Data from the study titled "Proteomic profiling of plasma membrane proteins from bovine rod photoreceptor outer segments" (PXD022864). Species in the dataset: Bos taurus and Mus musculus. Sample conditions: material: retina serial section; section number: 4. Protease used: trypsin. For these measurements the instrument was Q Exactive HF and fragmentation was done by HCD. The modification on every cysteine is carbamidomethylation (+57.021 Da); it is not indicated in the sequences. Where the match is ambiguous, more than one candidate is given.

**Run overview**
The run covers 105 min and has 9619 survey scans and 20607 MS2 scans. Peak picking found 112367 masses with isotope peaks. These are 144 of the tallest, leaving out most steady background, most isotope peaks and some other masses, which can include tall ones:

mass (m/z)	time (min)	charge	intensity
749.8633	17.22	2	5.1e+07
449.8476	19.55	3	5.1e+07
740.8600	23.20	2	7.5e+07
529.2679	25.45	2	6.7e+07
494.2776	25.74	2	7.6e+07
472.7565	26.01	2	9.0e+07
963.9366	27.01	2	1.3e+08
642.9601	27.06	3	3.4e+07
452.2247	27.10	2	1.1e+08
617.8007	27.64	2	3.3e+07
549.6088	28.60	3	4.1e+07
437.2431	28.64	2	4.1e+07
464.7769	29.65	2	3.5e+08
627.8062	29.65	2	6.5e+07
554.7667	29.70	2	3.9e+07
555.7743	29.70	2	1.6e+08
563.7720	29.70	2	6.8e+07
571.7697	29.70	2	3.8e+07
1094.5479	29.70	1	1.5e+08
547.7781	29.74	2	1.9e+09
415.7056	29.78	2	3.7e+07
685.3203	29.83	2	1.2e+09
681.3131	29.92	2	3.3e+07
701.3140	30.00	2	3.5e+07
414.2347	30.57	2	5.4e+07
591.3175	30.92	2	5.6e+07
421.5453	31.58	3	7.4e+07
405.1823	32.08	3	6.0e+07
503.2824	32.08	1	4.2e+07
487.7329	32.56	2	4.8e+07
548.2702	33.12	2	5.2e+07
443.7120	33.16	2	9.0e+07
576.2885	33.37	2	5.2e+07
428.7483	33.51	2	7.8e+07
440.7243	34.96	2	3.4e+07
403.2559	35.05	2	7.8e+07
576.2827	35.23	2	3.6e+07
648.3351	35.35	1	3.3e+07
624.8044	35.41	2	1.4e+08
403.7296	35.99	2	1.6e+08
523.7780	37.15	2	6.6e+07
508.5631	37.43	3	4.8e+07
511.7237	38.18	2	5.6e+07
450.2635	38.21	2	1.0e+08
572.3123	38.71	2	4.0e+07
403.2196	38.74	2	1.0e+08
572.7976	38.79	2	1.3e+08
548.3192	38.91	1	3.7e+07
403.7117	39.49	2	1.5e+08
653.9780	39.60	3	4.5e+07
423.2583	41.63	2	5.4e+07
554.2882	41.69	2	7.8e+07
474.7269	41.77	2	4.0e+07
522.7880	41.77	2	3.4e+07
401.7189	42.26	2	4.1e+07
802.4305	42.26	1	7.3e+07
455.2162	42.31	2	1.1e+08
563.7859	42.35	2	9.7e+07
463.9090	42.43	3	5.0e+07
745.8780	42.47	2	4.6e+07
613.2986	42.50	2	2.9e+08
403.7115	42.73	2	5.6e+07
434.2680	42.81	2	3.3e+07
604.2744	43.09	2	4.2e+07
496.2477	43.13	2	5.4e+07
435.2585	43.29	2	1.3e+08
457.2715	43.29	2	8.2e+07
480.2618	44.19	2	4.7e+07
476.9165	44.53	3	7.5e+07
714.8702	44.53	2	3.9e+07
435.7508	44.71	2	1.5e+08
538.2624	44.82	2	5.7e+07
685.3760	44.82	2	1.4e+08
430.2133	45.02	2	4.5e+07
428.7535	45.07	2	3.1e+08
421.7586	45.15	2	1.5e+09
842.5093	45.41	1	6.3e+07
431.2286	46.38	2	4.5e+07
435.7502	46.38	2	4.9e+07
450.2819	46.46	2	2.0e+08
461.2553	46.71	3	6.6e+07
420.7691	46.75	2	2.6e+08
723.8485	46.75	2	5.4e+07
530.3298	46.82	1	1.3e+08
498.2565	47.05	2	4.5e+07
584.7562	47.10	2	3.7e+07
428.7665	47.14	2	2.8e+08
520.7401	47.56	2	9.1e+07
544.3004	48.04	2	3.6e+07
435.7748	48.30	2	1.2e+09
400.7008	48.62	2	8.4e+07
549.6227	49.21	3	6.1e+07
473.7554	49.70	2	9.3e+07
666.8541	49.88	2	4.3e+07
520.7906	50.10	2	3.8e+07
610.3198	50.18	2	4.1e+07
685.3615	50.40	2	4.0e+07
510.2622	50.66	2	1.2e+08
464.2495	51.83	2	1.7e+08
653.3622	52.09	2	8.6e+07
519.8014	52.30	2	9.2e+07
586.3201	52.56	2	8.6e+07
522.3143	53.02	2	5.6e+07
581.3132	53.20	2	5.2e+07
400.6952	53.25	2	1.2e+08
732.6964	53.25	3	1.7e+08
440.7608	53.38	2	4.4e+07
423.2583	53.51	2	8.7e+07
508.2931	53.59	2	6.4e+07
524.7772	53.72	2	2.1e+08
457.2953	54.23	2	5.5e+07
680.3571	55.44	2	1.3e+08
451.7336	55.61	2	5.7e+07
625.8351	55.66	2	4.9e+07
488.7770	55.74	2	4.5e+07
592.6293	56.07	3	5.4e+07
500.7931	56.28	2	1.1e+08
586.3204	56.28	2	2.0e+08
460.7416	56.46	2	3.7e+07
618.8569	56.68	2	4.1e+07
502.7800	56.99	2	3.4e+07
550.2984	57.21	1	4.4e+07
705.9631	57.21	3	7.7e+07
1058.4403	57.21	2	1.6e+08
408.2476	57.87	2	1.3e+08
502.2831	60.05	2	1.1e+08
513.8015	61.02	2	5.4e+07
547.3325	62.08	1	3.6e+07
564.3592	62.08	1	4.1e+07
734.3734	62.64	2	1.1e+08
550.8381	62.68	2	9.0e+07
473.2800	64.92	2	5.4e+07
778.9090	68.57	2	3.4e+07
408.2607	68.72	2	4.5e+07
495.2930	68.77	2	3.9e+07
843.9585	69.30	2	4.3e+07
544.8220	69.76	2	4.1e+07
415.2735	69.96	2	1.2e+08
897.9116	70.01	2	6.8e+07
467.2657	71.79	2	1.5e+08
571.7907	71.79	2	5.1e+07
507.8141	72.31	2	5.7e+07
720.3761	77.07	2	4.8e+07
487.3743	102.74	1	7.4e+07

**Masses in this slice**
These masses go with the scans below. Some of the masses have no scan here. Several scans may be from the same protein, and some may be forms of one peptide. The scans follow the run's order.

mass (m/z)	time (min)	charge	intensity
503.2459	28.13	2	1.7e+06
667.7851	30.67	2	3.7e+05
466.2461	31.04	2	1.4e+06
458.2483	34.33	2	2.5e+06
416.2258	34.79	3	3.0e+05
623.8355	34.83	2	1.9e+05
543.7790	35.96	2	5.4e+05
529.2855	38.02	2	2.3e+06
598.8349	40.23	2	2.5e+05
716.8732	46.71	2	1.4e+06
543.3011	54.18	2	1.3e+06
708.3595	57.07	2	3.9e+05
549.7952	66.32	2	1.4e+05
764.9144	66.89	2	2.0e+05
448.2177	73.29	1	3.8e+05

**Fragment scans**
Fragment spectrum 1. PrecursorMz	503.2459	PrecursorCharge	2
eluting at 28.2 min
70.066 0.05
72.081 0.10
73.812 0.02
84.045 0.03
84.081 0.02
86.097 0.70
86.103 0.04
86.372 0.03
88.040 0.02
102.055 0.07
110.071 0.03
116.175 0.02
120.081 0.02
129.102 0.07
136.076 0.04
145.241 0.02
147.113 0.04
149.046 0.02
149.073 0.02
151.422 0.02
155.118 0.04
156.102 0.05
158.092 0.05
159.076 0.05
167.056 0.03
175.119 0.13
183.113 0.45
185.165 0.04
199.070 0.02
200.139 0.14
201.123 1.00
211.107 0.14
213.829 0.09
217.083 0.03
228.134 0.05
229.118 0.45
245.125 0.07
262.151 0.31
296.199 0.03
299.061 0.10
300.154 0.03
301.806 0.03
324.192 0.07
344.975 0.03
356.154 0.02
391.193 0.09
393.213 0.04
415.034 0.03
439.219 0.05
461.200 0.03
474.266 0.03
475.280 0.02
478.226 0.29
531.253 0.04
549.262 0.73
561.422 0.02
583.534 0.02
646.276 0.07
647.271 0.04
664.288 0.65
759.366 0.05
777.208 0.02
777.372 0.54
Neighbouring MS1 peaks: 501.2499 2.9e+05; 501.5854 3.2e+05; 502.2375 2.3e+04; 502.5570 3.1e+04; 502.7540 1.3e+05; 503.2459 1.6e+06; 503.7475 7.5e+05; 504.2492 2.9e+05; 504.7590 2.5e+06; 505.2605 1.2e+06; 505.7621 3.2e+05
Shortlist: {"EVLDASESR": "very high, 99%"}
Annotation: {"72.081": "imm. V", "84.045": "imm. E-H2O", "86.097": "imm. L/I", "88.040": "imm. D", "102.055": "a1", "158.092": "y1-NH3", "159.076": "int AS", "175.119": "y1", "199.070": "int SE-H2O", "201.123": "a2", "211.107": "b2-H2O", "217.083": "int SE", "229.118": "b2", "245.125": "y2-NH3", "262.151": "y2", "300.154": "int LDA", "324.192": "b3-H2O", "391.193": "y3", "439.219": "b4-H2O", "461.200": "y4-NH3", "478.226": "y4", "531.253": "y5-H2O", "549.262": "y5", "646.276": "y6-H2O", "664.288": "y6", "759.366": "y7-H2O", "777.372": "y7"}

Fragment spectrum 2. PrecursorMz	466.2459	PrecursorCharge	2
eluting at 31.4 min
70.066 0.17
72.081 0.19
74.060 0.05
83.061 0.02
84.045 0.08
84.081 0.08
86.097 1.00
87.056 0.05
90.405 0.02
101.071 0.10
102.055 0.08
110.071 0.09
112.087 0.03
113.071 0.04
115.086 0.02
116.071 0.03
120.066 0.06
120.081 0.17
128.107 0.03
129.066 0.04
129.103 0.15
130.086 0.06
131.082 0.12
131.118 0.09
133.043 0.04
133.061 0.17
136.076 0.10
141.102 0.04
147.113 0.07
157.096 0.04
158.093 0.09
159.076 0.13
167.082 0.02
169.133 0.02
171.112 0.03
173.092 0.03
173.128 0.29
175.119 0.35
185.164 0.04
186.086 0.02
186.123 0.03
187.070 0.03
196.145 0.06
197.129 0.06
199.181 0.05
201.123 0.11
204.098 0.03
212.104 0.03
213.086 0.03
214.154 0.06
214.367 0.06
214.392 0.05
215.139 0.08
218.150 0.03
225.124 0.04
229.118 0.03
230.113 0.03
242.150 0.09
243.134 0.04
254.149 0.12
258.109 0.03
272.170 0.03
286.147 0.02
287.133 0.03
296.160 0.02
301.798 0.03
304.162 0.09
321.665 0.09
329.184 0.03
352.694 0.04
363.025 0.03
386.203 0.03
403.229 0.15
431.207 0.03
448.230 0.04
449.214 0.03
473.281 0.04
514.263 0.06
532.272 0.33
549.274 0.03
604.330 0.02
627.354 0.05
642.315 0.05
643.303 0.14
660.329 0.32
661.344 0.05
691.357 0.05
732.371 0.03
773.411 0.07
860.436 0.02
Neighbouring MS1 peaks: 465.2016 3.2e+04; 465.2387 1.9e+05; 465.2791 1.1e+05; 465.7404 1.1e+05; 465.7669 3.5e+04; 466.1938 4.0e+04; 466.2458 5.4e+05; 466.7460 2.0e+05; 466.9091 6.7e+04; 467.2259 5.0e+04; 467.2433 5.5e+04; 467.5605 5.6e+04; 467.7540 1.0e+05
Shortlist: {"ASLQEVER": "very high, 99%"}
Annotation: {"72.081": "imm. V", "84.045": "imm. E-H2O", "86.097": "imm. L/I", "101.071": "imm. Q", "102.055": "imm. E", "112.087": "imm. R-NH3", "131.082": "a2", "158.093": "y1-NH3", "159.076": "b2", "173.128": "int SL-CO", "175.119": "y1", "201.123": "int SL", "214.154": "int LQ-CO", "229.118": "int EV", "230.113": "int QE-CO", "242.150": "int LQ", "254.149": "b3-H2O", "258.109": "int QE", "286.147": "y2-H2O", "287.133": "y2-NH3", "304.162": "y2", "321.665": "y5-H2O^2+", "329.184": "int SLQ", "386.203": "y3-NH3", "403.229": "y3", "514.263": "y4-H2O", "532.272": "y4", "642.315": "y5-H2O", "643.303": "y5-NH3", "660.329": "y5", "773.411": "y6"}

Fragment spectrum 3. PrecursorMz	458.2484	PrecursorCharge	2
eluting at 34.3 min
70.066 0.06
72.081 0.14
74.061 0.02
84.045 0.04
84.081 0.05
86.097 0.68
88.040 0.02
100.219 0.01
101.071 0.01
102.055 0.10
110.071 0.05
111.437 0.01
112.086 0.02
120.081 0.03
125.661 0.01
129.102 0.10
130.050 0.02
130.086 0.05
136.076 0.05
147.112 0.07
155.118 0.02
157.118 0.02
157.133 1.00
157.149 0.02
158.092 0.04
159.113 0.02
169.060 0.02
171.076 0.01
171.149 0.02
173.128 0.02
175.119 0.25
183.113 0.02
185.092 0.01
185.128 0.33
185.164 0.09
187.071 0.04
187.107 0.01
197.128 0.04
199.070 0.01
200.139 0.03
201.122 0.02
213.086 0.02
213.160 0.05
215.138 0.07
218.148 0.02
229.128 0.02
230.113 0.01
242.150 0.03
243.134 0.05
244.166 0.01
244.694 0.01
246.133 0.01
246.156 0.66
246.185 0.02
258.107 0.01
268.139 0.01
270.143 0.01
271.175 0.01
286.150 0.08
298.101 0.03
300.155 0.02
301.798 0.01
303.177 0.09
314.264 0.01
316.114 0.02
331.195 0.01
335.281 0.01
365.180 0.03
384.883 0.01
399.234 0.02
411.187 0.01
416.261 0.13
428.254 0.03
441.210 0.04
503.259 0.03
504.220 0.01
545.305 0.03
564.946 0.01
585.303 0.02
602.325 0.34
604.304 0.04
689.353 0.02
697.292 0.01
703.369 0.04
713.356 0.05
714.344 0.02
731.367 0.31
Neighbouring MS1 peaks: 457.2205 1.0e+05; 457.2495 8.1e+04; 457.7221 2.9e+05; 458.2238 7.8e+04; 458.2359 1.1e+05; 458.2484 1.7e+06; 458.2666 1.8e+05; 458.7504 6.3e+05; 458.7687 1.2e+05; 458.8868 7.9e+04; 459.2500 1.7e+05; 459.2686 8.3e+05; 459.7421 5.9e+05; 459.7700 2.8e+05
Shortlist: {"ALEGELQR": "very high, 99%"}
Annotation: {"84.045": "imm. E-H2O", "86.097": "imm. L/I", "101.071": "imm. Q", "102.055": "imm. E", "112.086": "imm. R-NH3", "157.133": "a2", "158.092": "y1-NH3", "169.060": "int EG-H2O", "175.119": "y1", "185.128": "b2", "187.071": "int EG", "215.138": "int LE-CO", "242.150": "int LQ", "243.134": "int LE", "286.150": "y2-NH3", "298.101": "int EGE-H2O", "300.155": "int LEG", "303.177": "y2", "316.114": "int EGE", "399.234": "y3-NH3", "416.261": "y3", "545.305": "y4", "585.303": "y5-NH3", "602.325": "y5", "713.356": "y6-H2O", "714.344": "y6-NH3", "731.367": "y6"}

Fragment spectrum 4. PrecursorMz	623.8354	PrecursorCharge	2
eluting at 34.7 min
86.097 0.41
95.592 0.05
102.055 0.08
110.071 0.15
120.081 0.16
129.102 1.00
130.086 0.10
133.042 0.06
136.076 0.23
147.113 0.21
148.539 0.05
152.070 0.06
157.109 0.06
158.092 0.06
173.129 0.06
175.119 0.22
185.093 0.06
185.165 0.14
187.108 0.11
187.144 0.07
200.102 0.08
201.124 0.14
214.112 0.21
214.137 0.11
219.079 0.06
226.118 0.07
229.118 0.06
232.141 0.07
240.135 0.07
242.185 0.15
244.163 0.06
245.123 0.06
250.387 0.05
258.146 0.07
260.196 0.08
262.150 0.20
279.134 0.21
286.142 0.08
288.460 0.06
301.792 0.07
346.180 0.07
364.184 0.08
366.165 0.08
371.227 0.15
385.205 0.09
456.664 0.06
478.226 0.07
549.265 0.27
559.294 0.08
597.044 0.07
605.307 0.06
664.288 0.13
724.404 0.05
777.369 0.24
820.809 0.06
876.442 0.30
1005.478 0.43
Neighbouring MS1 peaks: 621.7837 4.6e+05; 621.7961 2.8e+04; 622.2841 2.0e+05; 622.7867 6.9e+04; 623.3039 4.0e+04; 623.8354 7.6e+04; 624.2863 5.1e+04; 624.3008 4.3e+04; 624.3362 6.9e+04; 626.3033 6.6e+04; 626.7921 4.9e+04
Relative to scan 1, the neutral mass is about 241.18 Da heavier. Recurring here: that scan's y1, y2, y4, y5, y6 and y7.
Shortlist: {"LKEVLDASESR": "very high, 99%"}
Annotation: {"86.097": "imm. L/I", "102.055": "imm. E", "157.109": "y1-H2O", "158.092": "y1-NH3", "175.119": "y1", "242.185": "b2", "245.123": "y2-NH3", "262.150": "y2", "371.227": "b3", "478.226": "y4", "549.265": "y5", "664.288": "y6", "777.369": "y7", "876.442": "y8", "1005.478": "y9"}

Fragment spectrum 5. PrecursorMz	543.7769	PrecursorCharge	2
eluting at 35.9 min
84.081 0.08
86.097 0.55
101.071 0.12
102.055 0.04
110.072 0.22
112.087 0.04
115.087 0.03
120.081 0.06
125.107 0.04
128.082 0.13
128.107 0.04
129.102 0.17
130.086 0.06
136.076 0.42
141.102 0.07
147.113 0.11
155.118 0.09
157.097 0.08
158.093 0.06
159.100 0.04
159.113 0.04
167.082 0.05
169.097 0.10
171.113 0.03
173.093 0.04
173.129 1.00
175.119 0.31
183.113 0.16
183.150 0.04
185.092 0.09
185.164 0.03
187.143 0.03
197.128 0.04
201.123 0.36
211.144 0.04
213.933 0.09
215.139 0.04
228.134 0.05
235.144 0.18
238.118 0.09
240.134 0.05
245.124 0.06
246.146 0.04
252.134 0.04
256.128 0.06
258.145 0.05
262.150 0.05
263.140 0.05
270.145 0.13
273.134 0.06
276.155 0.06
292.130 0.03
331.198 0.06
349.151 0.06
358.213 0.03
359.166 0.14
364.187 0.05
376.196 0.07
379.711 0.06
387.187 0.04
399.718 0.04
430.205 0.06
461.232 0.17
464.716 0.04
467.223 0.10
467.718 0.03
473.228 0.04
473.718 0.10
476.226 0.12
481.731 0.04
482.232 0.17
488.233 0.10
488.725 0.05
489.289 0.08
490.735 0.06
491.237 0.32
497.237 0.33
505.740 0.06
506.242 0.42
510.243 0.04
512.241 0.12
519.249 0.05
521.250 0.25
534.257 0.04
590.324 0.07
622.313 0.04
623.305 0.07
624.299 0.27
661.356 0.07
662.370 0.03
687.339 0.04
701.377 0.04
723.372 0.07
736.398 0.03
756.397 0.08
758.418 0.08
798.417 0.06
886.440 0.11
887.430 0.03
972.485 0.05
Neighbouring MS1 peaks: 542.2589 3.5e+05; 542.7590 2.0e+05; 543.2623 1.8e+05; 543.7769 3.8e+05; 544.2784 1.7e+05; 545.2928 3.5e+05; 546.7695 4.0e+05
Shortlist: {"TVYVYGQEK": "very high, 99%"}
Annotation: {"84.081": "imm. K-NH3", "101.071": "imm. Q", "102.055": "imm. E", "129.102": "y1-H2O", "130.086": "y1-NH3", "136.076": "imm. Y", "147.113": "y1", "173.129": "a2", "183.113": "b2-H2O", "201.123": "b2", "258.145": "y2-H2O", "276.155": "y2", "349.151": "int YGQ", "364.187": "b3", "387.187": "y3-NH3", "461.232": "y4", "624.299": "y5", "723.372": "y6"}

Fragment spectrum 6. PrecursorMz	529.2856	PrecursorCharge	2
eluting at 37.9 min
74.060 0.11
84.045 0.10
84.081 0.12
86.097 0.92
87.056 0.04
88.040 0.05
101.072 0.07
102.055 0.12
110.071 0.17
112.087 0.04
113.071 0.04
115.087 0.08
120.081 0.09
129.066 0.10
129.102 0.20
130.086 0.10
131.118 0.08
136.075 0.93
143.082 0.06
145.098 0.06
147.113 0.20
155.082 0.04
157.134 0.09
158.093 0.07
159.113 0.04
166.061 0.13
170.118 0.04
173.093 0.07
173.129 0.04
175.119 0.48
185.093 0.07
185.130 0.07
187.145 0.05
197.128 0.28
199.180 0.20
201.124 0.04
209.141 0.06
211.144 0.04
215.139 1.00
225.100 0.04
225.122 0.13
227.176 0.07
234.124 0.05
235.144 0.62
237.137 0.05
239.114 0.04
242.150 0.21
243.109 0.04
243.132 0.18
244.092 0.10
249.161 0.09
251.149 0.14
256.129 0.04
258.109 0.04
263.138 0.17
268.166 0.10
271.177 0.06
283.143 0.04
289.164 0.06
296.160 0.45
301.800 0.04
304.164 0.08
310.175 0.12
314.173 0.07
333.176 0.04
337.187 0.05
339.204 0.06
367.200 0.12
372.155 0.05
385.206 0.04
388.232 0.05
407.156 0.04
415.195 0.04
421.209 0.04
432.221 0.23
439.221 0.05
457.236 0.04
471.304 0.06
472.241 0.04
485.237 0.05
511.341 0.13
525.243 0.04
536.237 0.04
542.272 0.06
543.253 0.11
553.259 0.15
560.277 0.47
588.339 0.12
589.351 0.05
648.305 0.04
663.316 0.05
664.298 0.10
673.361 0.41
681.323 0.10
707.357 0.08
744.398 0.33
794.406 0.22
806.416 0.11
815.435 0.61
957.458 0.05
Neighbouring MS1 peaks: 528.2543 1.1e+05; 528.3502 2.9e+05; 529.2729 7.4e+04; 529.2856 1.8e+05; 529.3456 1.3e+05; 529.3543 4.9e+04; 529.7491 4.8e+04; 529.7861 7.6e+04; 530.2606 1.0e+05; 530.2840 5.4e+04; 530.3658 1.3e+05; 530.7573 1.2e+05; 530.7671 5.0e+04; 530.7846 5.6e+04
Shortlist: {"EIAALQQER": "very high, 99%"}
Annotation: {"84.045": "imm. E-H2O", "86.097": "imm. L/I", "101.072": "imm. Q", "102.055": "a1", "112.087": "imm. R-NH3", "115.087": "int AA-CO", "143.082": "int AA", "157.134": "int IA-CO", "158.093": "y1-NH3", "175.119": "y1", "185.130": "int IA", "215.139": "a2", "225.122": "b2-H2O", "242.150": "int LQ", "243.132": "b2", "258.109": "int QE", "296.160": "b3-H2O", "304.164": "y2", "314.173": "b3", "337.187": "y5^2+", "367.200": "b4-H2O", "385.206": "b4", "415.195": "y3-NH3", "432.221": "y3", "542.272": "y4-H2O", "543.253": "y4-NH3", "560.277": "y4", "673.361": "y5", "744.398": "y6", "815.435": "y7"}

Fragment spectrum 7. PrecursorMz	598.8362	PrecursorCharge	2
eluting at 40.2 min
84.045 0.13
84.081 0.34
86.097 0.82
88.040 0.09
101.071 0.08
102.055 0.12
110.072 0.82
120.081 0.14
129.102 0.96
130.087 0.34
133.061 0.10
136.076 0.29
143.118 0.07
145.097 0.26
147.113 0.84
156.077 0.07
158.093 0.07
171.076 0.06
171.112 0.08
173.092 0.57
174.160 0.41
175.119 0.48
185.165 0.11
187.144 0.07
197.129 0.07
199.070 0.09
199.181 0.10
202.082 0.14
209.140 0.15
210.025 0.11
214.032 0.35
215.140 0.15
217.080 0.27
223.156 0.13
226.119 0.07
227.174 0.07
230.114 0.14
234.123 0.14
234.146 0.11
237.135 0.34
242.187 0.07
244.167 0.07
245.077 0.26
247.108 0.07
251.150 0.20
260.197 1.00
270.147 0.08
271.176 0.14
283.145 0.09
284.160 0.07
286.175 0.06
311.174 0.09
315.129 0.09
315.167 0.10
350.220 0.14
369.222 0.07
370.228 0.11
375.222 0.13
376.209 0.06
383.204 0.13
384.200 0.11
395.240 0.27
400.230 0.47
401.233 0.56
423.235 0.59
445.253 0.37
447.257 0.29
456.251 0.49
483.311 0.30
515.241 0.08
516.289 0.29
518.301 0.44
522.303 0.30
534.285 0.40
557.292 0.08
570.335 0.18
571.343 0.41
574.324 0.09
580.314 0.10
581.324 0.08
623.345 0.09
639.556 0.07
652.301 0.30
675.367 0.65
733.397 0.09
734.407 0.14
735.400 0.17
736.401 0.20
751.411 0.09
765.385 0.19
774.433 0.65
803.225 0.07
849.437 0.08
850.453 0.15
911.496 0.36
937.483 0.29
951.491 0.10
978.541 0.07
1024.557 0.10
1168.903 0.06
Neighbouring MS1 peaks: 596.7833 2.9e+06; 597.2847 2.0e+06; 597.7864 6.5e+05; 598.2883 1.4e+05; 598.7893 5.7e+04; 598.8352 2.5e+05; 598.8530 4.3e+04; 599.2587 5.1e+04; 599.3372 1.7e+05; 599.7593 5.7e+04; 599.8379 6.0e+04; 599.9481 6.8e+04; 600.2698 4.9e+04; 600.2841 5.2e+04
Shortlist: {"TALHVTQADLK": "very high, 99%"}
Annotation: {"84.045": "imm. Q-NH3", "84.081": "imm. K-NH3", "86.097": "imm. L/I", "88.040": "imm. D", "101.071": "imm. Q", "110.072": "imm. H", "129.102": "y1-H2O", "130.087": "y1-NH3", "145.097": "a2", "147.113": "y1", "173.092": "b2", "242.187": "y2-H2O", "260.197": "y2", "286.175": "b3", "315.129": "int QAD", "350.220": "int LHV", "375.222": "y3", "376.209": "b7^2+", "395.240": "a4", "423.235": "b4", "456.251": "y8^2+", "522.303": "b5", "557.292": "y5-NH3", "574.324": "y5", "623.345": "b6", "675.367": "y6", "733.397": "b7-H2O", "751.411": "b7", "774.433": "y7", "911.496": "y8", "937.483": "b9"}

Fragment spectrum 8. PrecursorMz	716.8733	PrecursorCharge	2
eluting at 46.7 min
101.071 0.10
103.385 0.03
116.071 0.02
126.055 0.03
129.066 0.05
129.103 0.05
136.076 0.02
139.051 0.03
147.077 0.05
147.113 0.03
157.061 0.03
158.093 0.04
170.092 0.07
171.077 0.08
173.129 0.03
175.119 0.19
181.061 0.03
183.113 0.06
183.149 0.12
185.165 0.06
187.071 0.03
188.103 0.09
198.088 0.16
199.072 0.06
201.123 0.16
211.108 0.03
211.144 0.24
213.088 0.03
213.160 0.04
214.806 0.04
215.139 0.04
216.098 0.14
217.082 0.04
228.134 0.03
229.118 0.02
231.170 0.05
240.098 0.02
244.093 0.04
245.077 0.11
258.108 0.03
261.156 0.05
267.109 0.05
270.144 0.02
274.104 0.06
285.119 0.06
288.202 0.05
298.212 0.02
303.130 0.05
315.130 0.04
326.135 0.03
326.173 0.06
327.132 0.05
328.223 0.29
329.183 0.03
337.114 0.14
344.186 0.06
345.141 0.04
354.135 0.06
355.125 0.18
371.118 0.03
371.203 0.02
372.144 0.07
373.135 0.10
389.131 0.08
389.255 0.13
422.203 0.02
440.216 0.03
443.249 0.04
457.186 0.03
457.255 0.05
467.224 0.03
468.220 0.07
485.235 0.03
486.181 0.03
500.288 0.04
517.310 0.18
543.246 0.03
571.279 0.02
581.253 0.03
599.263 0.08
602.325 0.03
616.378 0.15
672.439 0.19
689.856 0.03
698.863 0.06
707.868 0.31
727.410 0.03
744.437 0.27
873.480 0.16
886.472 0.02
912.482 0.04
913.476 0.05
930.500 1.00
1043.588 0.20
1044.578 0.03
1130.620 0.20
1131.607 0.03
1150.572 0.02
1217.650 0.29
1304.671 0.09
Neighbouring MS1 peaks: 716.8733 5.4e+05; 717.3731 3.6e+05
Shortlist: {"QSSSLGEQVQTLR": "very high, 99%"}
Annotation: {"101.071": "a1", "158.093": "y1-NH3", "173.129": "int SL-CO", "175.119": "y1", "183.113": "int SL-H2O", "187.071": "int GE", "188.103": "a2", "198.088": "b2-H2O", "199.072": "b2-NH3", "201.123": "int SL", "215.139": "int TL", "216.098": "b2", "228.134": "int QV", "240.098": "int EQ-H2O", "258.108": "int EQ", "285.119": "b3-H2O", "288.202": "y2", "303.130": "b3", "315.130": "int GEQ", "329.183": "int VQT", "373.135": "b4-NH3", "389.255": "y3", "485.235": "b5-H2O", "500.288": "y4-NH3", "517.310": "y4", "543.246": "b6-NH3", "616.378": "y5", "707.868": "parent-H2O^2+", "727.410": "y6-NH3", "744.437": "y6", "873.480": "y7", "913.476": "y8-NH3", "930.500": "y8", "1043.588": "y9", "1130.620": "y10", "1217.650": "y11", "1304.671": "y12"}

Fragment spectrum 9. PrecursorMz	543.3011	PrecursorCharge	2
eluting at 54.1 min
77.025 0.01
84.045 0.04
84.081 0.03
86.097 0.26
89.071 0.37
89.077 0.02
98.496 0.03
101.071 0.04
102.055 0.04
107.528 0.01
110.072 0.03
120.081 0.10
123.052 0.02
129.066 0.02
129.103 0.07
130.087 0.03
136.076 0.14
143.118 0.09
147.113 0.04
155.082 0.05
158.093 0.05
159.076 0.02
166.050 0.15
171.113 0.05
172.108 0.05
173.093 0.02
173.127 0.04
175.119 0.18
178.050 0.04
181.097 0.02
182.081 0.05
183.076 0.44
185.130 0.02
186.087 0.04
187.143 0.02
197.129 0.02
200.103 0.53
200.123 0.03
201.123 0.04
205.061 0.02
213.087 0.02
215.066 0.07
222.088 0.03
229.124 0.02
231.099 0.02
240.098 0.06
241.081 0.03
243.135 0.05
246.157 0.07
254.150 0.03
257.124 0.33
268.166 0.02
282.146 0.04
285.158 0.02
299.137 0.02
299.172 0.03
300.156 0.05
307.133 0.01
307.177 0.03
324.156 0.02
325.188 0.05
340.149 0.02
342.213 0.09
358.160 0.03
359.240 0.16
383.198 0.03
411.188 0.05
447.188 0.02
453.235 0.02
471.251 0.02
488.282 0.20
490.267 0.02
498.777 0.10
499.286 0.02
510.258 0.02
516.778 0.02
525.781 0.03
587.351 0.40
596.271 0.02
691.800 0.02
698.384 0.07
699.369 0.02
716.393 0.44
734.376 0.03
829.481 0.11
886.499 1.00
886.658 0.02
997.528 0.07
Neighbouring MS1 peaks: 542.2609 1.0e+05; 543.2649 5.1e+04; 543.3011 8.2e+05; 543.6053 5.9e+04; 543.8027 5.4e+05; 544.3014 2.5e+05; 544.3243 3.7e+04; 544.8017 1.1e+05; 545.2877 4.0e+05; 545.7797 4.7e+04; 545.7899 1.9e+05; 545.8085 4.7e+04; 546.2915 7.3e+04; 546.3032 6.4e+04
Shortlist: {"AQGLEVELAR": "very high, 99%"}
Annotation: {"84.045": "imm. E-H2O", "86.097": "imm. L/I", "101.071": "imm. Q", "102.055": "imm. E", "143.118": "int GL-CO", "158.093": "y1-NH3", "171.113": "int GL", "172.108": "a2", "175.119": "y1", "183.076": "b2-NH3", "185.130": "int LA", "186.087": "int QG", "200.103": "b2", "240.098": "b3-NH3", "243.135": "int LE", "246.157": "y2", "257.124": "b3", "282.146": "int GLE-H2O", "299.172": "int QGL", "300.156": "int GLE", "340.149": "int EVE-H2O", "342.213": "y3-NH3", "358.160": "int EVE", "359.240": "y3", "471.251": "y4-NH3", "488.282": "y4", "498.777": "y9-H2O^2+", "587.351": "y5", "698.384": "y6-H2O", "699.369": "y6-NH3", "716.393": "y6", "829.481": "y7", "886.499": "y8", "997.528": "y9-NH3"}

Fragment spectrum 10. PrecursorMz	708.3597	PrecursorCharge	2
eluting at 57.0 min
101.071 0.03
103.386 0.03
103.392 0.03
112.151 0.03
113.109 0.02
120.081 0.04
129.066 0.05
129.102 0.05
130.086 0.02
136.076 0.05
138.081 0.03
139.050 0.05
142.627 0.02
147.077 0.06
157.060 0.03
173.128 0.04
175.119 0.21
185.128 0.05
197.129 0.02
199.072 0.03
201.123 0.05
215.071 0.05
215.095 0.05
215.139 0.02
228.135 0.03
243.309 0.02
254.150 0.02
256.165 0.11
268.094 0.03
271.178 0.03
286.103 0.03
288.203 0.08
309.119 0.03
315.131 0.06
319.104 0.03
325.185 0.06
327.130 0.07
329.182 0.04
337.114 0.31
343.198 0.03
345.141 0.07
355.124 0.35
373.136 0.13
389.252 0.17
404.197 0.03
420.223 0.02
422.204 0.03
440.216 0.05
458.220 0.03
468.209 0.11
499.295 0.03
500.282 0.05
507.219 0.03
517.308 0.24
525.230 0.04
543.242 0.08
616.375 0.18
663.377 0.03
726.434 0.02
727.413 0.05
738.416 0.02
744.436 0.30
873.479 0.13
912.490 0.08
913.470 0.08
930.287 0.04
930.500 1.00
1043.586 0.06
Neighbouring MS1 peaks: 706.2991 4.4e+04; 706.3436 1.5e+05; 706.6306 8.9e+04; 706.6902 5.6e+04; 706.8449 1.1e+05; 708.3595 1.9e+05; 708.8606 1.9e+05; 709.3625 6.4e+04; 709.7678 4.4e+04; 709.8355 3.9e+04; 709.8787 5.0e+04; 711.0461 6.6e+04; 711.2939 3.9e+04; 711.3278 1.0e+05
Compared with scan 8, this peptide measures about 17.03 Da lighter. Shared peaks include scan 8's y2, y3, y4, y5, y6, y7, y8 and y9. Moved by the same mass: scan 8's b2 to 199.072, b3 to 286.103.
Shortlist: {"[Gln->pyro-Glu]-QSSSLGEQVQTLR": "very high, 99%"}
Annotation: {"101.071": "imm. Q", "173.128": "int SL-CO", "175.119": "y1", "197.129": "int TL-H2O", "199.072": "b2", "201.123": "int SL", "215.139": "int TL", "228.135": "int QV", "268.094": "b3-H2O", "271.178": "y2-NH3", "286.103": "b3", "288.203": "y2", "315.131": "int GEQ", "325.185": "int QTL-H2O", "329.182": "int VQT", "343.198": "int QTL", "345.141": "a4", "355.124": "b4-H2O", "373.136": "b4", "389.252": "y3", "468.209": "b5-H2O", "499.295": "y4-H2O", "500.282": "y4-NH3", "517.308": "y4", "525.230": "b6-H2O", "543.242": "b6", "616.375": "y5", "727.413": "y6-NH3", "744.436": "y6", "873.479": "y7", "912.490": "y8-H2O", "913.470": "y8-NH3", "930.500": "y8", "1043.586": "y9"}

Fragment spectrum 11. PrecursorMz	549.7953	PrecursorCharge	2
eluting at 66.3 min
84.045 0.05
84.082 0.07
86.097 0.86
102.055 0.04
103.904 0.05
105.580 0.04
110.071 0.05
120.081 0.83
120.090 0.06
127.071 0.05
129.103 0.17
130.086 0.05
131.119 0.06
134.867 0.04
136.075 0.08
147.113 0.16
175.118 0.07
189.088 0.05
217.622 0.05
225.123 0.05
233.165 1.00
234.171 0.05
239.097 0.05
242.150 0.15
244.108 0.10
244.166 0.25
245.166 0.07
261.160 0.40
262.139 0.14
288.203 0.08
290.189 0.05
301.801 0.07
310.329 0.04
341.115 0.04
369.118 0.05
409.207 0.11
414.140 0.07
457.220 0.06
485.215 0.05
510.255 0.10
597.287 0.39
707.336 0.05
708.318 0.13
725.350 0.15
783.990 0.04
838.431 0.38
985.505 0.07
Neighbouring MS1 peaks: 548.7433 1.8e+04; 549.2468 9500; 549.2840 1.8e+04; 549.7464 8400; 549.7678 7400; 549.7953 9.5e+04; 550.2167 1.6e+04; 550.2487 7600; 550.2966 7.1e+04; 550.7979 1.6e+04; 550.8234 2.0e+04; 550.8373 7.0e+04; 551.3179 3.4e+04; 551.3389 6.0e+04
Shortlist: {"LFLQSTFDK": "very high, 99%"}
Annotation: {"84.045": "imm. Q-NH3", "84.082": "imm. K-NH3", "86.097": "imm. L/I", "120.081": "imm. F", "129.103": "y1-H2O", "130.086": "y1-NH3", "147.113": "y1", "189.088": "int ST", "233.165": "a2", "242.150": "int LQ", "261.160": "b2", "262.139": "y2", "409.207": "y3", "510.255": "y4", "597.287": "y5", "707.336": "y6-H2O", "708.318": "y6-NH3", "725.350": "y6", "838.431": "y7", "985.505": "y8"}

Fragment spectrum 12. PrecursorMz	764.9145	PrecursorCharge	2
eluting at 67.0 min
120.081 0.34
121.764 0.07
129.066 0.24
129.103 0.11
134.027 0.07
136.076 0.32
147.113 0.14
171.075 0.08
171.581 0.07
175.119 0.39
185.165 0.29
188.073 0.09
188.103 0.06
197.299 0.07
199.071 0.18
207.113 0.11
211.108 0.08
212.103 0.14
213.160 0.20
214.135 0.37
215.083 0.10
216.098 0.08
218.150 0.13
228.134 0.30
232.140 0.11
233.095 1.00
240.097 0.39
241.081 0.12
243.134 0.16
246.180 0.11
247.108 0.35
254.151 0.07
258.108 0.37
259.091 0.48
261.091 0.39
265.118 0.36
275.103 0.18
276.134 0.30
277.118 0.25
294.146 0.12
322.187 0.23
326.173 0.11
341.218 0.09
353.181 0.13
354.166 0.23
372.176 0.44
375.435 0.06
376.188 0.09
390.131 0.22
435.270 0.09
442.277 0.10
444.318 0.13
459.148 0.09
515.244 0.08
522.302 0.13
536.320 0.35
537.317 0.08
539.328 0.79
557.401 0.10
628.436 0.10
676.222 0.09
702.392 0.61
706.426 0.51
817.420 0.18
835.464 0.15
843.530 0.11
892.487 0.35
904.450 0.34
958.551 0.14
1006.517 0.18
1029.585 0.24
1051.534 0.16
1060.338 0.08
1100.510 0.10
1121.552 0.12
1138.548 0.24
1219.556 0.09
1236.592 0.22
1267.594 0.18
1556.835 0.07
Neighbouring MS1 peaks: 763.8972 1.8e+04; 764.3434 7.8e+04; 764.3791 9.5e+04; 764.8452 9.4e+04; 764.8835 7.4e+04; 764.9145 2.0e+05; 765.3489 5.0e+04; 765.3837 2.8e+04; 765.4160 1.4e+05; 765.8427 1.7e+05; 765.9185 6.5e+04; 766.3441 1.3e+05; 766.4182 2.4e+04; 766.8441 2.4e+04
Shortlist: {"EQLEADSQALLLAK": "high, 90%"}
Annotation: {"129.103": "y1-H2O", "147.113": "y1", "218.150": "y2", "240.097": "b2-H2O", "241.081": "b2-NH3", "258.108": "b2", "353.181": "b3-H2O", "354.166": "b3-NH3", "444.318": "y4", "557.401": "y5", "628.436": "y6", "843.530": "y8", "958.551": "y9", "1029.585": "y10"}

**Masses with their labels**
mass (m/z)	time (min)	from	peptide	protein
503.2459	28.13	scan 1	EVLDASESR	Crocc
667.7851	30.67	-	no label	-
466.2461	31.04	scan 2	ASLQEVER	Crocc
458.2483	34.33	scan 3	ALEGELQR	Crocc
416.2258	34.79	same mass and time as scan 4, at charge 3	LKEVLDASESR	Crocc
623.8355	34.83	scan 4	LKEVLDASESR	Crocc
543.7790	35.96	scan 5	TVYVYGQEK	Rhot1
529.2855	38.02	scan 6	EIAALQQER	Crocc
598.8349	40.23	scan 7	TALHVTQADLK	a variant or close relative of Rhot1
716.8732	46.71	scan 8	QSSSLGEQVQTLR	Crocc
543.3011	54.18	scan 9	AQGLEVELAR	Crocc
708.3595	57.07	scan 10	[Gln->pyro-Glu]-QSSSLGEQVQTLR	Crocc
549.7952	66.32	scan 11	LFLQSTFDK	Rhot1
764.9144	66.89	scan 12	EQLEADSQALLLAK	Crocc
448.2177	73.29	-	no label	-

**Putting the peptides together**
- Scans 1, 2, 3, 4, 6, 8, 9, 10 and 12: 8 peptides of Rootletin (Crocc, Q8CJ40). These scans cover residues 929-942, 1042-1050, 1267-1274, 1413-1422, 1633-1643, 1653-1660 and 1776-1788 of its 2009 residues.
- Scans 5, 7 and 11: 3 peptides of Mitochondrial Rho GTPase 1 (Rhot1, Q8BG51) or of its close relatives.